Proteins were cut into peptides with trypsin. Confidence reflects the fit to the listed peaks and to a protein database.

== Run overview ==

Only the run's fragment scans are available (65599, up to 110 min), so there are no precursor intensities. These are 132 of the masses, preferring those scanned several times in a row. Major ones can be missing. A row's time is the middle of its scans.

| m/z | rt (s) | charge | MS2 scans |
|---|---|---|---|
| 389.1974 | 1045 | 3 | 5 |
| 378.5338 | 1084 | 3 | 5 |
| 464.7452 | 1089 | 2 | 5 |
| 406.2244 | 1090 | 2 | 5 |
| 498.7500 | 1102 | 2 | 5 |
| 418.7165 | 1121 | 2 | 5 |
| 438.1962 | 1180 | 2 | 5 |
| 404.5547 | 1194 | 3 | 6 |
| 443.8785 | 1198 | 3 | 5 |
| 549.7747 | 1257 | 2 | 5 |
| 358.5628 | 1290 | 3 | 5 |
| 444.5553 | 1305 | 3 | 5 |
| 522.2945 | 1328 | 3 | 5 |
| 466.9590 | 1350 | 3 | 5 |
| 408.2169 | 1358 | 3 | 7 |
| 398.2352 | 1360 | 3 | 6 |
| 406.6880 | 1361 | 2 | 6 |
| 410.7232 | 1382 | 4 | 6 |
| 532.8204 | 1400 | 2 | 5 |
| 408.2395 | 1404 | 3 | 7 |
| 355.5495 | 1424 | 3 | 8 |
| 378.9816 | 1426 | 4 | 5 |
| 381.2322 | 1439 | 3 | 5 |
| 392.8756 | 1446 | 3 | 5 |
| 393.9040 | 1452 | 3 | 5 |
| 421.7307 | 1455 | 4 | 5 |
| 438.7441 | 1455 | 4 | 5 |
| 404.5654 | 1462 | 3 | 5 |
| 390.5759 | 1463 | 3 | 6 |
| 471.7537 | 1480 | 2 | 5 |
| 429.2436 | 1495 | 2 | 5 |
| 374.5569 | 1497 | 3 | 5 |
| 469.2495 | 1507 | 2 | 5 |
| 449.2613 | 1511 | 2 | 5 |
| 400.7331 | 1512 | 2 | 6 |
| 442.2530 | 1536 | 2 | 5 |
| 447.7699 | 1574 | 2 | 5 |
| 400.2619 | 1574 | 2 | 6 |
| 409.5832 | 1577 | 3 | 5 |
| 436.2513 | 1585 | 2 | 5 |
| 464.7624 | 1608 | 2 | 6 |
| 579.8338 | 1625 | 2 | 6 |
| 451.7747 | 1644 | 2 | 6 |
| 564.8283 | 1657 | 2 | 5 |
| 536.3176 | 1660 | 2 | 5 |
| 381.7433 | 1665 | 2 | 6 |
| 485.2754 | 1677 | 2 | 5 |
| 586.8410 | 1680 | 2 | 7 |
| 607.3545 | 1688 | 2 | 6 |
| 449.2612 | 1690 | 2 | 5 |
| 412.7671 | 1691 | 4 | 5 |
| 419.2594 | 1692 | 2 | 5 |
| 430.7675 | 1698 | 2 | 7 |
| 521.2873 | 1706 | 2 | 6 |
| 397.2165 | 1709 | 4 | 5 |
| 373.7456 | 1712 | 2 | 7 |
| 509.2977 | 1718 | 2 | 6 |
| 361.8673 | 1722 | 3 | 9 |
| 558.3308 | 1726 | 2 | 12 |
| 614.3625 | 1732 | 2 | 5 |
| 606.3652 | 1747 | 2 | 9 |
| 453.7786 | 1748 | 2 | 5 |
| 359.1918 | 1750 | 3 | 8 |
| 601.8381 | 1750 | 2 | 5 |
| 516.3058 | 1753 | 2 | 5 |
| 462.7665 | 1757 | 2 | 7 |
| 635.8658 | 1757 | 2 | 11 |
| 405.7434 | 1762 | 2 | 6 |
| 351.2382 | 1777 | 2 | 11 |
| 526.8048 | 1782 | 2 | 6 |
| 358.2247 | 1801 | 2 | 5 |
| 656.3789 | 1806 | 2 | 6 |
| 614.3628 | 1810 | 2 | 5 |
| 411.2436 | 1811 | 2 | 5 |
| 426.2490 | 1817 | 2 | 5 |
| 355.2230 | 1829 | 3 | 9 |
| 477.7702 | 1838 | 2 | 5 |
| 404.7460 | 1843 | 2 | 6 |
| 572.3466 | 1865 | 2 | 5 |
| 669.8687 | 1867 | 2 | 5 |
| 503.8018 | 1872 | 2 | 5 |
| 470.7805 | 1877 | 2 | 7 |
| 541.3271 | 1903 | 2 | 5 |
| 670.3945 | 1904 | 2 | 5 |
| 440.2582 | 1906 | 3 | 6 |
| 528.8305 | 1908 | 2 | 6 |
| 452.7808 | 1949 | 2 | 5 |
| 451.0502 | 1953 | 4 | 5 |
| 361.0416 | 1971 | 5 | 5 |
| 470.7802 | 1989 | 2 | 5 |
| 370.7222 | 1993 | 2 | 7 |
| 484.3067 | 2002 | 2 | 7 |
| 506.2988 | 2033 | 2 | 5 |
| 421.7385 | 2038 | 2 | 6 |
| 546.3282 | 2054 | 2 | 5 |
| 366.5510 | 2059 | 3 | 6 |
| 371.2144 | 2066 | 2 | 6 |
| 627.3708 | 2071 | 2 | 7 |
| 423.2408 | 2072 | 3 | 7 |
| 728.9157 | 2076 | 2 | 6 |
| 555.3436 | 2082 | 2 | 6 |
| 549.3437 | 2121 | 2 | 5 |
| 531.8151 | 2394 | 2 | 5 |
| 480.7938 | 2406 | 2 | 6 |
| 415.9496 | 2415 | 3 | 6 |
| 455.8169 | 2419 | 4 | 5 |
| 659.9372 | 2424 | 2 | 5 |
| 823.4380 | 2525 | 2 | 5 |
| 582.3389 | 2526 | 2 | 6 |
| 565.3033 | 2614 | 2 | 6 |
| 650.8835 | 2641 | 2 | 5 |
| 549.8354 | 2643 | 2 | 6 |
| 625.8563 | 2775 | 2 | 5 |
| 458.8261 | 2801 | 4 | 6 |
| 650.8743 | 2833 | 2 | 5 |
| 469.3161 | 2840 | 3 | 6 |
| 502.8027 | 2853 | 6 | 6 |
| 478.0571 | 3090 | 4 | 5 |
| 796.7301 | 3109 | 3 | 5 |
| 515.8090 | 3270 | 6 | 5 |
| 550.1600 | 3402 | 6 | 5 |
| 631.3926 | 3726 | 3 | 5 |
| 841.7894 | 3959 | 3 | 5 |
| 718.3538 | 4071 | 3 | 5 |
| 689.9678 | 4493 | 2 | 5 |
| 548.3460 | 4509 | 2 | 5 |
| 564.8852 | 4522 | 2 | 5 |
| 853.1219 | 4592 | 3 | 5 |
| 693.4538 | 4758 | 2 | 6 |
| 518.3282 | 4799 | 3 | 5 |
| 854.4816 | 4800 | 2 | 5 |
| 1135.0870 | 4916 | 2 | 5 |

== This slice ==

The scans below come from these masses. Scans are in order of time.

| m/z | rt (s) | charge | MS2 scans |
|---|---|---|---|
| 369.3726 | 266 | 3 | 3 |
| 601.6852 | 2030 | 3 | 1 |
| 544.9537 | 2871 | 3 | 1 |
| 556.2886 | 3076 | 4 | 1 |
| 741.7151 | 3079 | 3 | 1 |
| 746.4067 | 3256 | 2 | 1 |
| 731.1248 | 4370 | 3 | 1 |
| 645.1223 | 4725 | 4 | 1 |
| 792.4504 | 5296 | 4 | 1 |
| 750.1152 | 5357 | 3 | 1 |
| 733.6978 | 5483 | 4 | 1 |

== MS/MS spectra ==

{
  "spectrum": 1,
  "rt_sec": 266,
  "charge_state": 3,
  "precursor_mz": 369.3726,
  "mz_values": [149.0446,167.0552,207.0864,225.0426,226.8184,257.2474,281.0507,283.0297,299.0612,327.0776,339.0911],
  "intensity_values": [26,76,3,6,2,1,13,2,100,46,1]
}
What each peak is: -
Best match: no peptide assigned

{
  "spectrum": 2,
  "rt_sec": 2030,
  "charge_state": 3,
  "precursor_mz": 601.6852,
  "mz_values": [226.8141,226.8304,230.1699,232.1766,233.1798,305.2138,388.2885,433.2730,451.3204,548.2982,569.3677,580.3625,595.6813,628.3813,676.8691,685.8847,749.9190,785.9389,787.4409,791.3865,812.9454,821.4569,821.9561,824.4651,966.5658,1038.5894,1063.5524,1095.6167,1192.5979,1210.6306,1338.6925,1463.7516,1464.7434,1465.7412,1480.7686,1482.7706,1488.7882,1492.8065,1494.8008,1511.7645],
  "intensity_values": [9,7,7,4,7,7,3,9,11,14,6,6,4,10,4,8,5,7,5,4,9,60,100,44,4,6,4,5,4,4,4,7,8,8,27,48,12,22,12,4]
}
What each peak is: 305.2138 tag ion, 433.2730 b1, 451.3204 y1, 548.2982 b2, 580.3625 y2, 595.6813 parent-H2O³⁺, 628.3813 y5²⁺, 676.8691 b6²⁺, 791.3865 b4
Best match: (tmtpro)-QDENK(tmtpro)EK(tmtpro), probability 0.90

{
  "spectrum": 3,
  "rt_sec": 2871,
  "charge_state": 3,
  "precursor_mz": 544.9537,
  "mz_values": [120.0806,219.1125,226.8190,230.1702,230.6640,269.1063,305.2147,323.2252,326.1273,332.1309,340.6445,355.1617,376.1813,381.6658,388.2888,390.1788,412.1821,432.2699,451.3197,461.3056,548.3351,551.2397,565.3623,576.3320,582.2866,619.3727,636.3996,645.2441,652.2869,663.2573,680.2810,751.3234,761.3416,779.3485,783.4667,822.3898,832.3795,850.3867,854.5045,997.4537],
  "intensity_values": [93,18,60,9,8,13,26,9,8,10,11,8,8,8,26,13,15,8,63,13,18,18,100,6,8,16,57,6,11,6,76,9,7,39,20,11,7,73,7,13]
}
What each peak is: 120.0806 imm F, 219.1125 int AF, 269.1063 b2, 305.2147 tag ion, 326.1273 b3, 332.1309 b6-NH3²⁺, 340.6445 b6²⁺, 355.1617 int PQE, 381.6658 b7-NH3²⁺, 390.1788 b7²⁺, 412.1821 int GPQE, 451.3197 y1, 548.3351 y2-NH3, 551.2397 b5, 565.3623 y2, 619.3727 y3-NH3, 636.3996 y3, 652.2869 a6, 663.2573 b6-NH3, 680.2810 b6, 761.3416 b7-H2O, 779.3485 b7, 783.4667 y4, 822.3898 a8, 832.3795 b8-H2O, 850.3867 b8, 854.5045 y5, 997.4537 b9
Best match: MHGPQEVAFANK(tmtpro), probability 0.99

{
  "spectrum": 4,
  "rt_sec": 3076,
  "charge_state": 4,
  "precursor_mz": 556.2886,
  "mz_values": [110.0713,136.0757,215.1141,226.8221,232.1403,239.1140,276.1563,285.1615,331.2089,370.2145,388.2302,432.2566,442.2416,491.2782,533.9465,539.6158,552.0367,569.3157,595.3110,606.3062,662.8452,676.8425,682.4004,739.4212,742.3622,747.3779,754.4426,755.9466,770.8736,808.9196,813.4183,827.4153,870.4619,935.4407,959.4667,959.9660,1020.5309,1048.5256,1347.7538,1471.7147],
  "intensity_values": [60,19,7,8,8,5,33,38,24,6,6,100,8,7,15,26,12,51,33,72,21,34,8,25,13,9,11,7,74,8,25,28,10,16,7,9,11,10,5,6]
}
What each peak is: 110.0713 imm H, 136.0757 imm Y, 215.1141 y2-NH3, 232.1403 y2, 239.1140 int HT, 276.1563 y5-H2O²⁺, 285.1615 y5²⁺, 331.2089 y3, 370.2145 y7²⁺, 432.2566 y4, 491.2782 b2, 539.6158 y14³⁺, 552.0367 parent-NH3⁴⁺, 569.3157 y5, 595.3110 b8²⁺, 606.3062 b3, 676.8425 b9²⁺, 682.4004 y6, 739.4212 y7, 742.3622 b10²⁺, 770.8736 b11²⁺, 808.9196 y14²⁺, 827.4153 b12²⁺, 870.4619 y8
Best match: (tmtpro)-GEDLREQGYMGLHTVGR, probability 0.99

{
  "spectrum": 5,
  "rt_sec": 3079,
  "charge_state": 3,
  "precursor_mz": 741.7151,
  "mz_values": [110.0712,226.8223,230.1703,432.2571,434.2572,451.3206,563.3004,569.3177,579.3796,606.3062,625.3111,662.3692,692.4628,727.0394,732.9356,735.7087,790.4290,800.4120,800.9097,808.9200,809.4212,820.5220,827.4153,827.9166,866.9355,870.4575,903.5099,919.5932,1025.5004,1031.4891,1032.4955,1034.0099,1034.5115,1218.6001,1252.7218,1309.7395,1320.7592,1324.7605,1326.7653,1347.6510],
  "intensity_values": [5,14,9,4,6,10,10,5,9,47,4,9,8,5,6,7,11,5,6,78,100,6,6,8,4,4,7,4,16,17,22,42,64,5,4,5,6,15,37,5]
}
What each peak is: 110.0712 imm H, 432.2571 y4, 569.3177 y5, 606.3062 b3, 735.7087 parent-NH3³⁺, 800.4120 y14-NH3²⁺, 800.9097 y14-NH3²⁺ isotope, 808.9200 y14²⁺, 809.4212 y14²⁺ isotope, 827.4153 b12²⁺, 827.9166 b12²⁺ isotope, 870.4575 y8, 1218.6001 y11, 1347.6510 y12
Best match: (tmtpro)-GEDLREQGYMGLHTVGR picked at isotope +1, probability 0.80 or other, probability 0.20

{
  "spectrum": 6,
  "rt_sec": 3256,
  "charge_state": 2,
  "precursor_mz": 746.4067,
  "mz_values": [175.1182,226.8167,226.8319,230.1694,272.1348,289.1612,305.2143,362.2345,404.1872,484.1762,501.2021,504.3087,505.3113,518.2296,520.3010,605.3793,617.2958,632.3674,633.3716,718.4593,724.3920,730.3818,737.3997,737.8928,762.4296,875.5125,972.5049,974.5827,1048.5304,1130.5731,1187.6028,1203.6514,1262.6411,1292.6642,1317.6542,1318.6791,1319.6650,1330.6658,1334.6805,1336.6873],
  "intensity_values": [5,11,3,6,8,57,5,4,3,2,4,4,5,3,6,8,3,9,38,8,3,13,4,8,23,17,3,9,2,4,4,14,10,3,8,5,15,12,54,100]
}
What each peak is: 175.1182 y1, 272.1348 y2-NH3, 289.1612 y2, 305.2143 tag ion, 362.2345 b1, 404.1872 y3, 501.2021 y4-NH3, 518.2296 y4, 520.3010 b3, 617.2958 y5, 730.3818 y6, 737.3997 parent-H2O²⁺, 737.8928 parent-NH3²⁺, 762.4296 b5, 875.5125 b6, 972.5049 y8, 974.5827 b7, 1130.5731 y10, 1203.6514 b9
Best match: (tmtpro)-GGTLELVNDNR, probability 0.99

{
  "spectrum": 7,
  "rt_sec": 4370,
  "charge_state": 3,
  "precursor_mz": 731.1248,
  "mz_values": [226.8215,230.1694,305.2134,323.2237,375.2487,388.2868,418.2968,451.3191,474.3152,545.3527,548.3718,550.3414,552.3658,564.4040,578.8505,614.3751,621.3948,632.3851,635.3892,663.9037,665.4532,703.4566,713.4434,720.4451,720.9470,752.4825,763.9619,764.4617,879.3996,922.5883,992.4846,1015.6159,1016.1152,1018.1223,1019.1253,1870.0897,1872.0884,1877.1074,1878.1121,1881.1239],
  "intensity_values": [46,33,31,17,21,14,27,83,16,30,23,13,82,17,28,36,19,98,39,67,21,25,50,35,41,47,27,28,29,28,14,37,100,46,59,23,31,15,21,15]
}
What each peak is: 305.2134 tag ion, 451.3191 y1, 550.3414 b5²⁺, 552.3658 y2, 578.8505 b6²⁺, 635.3892 b7²⁺, 663.9037 b8²⁺, 665.4532 y3, 720.4451 b9²⁺, 720.9470 b9²⁺ isotope, 752.4825 y4, 763.9619 b10²⁺, 764.4617 b10²⁺ isotope, 922.5883 y6
Best match: (tmtpro)-K(tmtpro)FGGTGLGLSITK(tmtpro), probability 0.99

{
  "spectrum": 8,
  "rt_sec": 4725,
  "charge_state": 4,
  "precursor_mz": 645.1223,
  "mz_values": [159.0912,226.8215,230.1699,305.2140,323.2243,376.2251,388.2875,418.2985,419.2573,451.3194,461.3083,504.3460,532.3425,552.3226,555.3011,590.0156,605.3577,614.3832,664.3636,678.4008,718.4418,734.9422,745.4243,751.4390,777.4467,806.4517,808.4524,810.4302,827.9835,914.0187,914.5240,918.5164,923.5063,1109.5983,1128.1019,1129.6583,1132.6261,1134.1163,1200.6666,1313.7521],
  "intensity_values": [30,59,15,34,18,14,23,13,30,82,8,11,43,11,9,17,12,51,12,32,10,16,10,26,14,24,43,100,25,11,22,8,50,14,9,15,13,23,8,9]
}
What each peak is: 159.0912 imm W, 305.2140 tag ion, 376.2251 y3²⁺, 419.2573 b1, 451.3194 y1, 504.3460 a2, 532.3425 b2, 552.3226 y8³⁺, 590.0156 y9³⁺, 605.3577 int K(tmtpro)GD, 614.3832 y2, 678.4008 y6²⁺, 718.4418 int LK(tmtpro)GD, 734.9422 y7²⁺, 751.4390 y3, 810.4302 b4, 914.0187 b10²⁺, 914.5240 b10²⁺ isotope, 923.5063 b5, 1109.5983 b6
Best match: (tmtpro)-NLYDIWLK(tmtpro)GDHYK(tmtpro), probability 0.99

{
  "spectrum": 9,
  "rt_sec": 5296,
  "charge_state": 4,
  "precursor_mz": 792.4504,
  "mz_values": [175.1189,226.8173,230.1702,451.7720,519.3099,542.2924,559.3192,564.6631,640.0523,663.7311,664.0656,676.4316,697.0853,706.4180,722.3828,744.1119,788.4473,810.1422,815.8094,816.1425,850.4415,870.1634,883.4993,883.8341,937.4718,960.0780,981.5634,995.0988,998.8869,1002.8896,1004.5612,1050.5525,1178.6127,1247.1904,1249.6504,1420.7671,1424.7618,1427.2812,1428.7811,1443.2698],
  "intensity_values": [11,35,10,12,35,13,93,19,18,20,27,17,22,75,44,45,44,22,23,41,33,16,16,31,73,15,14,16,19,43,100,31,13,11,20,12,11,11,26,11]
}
What each peak is: 175.1189 y1, 451.7720 b5²⁺, 519.3099 b2, 542.2924 y5-NH3, 559.3192 y5, 564.6631 b9³⁺, 640.0523 b11³⁺, 663.7311 b12³⁺, 664.0656 b12³⁺ isotope, 706.4180 b13³⁺, 722.3828 y6, 744.1119 b14³⁺, 815.8094 b16³⁺, 816.1425 b16³⁺ isotope, 850.4415 y7, 870.1634 b17³⁺, 883.4993 y20³⁺, 883.8341 y20³⁺ isotope, 937.4718 y8, 995.0988 b12²⁺, 1050.5525 y9, 1178.6127 y10, 1249.6504 y11
Best match: (tmtpro)-VDLNRPMK(tmtpro)EILAQLSQYPVSTR, probability 0.99

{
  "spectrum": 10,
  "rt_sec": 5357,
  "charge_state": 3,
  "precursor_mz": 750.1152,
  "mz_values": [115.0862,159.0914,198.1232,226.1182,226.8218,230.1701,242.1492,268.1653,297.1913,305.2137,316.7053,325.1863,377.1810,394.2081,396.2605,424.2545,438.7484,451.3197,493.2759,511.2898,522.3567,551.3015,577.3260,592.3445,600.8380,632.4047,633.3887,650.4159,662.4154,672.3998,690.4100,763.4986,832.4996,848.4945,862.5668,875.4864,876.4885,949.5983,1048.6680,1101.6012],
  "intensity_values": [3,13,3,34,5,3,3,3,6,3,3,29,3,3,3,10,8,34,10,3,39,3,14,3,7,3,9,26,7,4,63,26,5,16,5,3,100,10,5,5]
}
What each peak is: 159.0914 imm W, 198.1232 int PQ-CO, 226.1182 int PQ, 242.1492 int LQ, 305.2137 tag ion, 325.1863 int PQV, 424.2545 int PQVV, 451.3197 y1, 511.2898 int PQVVS, 522.3567 y2, 577.3260 b3, 632.4047 y3-H2O, 633.3887 y3-NH3, 650.4159 y3, 662.4154 a4, 672.3998 b4-H2O, 690.4100 b4, 763.4986 y4, 848.4945 a5, 862.5668 y5, 876.4885 b5, 949.5983 y6, 1048.6680 y7, 1101.6012 b7
Best match: (tmtpro)-GNTLWPQVVSVLQAK(tmtpro), probability 0.99

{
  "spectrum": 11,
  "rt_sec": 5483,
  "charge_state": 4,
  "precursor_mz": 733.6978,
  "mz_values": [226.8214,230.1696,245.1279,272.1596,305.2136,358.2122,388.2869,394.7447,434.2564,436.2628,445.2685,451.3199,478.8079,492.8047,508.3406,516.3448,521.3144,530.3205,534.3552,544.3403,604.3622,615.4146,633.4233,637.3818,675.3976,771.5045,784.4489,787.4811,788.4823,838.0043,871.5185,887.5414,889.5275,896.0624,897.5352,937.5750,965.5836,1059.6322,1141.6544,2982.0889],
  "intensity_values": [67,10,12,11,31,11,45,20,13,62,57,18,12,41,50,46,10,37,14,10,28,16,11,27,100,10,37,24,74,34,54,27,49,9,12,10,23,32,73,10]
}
What each peak is: 245.1279 int PF, 272.1596 int TIG, 305.2136 tag ion, 358.2122 int PFL, 434.2564 b1, 451.3199 y1, 508.3406 y2, 516.3448 int TK(tmtpro)-H2O, 534.3552 int TK(tmtpro), 604.3622 b3, 615.4146 int VTK(tmtpro)-H2O, 633.4233 int VTK(tmtpro), 637.3818 y3, 675.3976 b4, 784.4489 y4, 787.4811 y8²⁺, 788.4823 b5, 838.0043 y9²⁺, 871.5185 b6-H2O, 887.5414 y10²⁺, 889.5275 b6, 896.0624 b12²⁺, 897.5352 y5, 965.5836 y12²⁺, 1059.6322 b8, 1141.6544 y7
Best match: (tmtpro)-ELGALTIGVVTK(tmtpro)PFLFEGK(tmtpro), probability 0.99

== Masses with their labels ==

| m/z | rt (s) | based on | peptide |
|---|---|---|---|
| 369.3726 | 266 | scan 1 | unlabelled |
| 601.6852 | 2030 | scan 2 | (tmtpro)-QDENK(tmtpro)EK(tmtpro) |
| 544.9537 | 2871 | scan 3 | MHGPQEVAFANK(tmtpro) |
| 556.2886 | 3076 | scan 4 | (tmtpro)-GEDLREQGYMGLHTVGR |
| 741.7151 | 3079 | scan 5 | (tmtpro)-GEDLREQGYMGLHTVGR picked at isotope +1 (uncertain) |
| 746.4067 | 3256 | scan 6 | (tmtpro)-GGTLELVNDNR |
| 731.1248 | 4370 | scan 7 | (tmtpro)-K(tmtpro)FGGTGLGLSITK(tmtpro) |
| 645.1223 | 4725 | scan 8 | (tmtpro)-NLYDIWLK(tmtpro)GDHYK(tmtpro) |
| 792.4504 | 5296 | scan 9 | (tmtpro)-VDLNRPMK(tmtpro)EILAQLSQYPVSTR |
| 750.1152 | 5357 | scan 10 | (tmtpro)-GNTLWPQVVSVLQAK(tmtpro) |
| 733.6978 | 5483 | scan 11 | (tmtpro)-ELGALTIGVVTK(tmtpro)PFLFEGK(tmtpro) |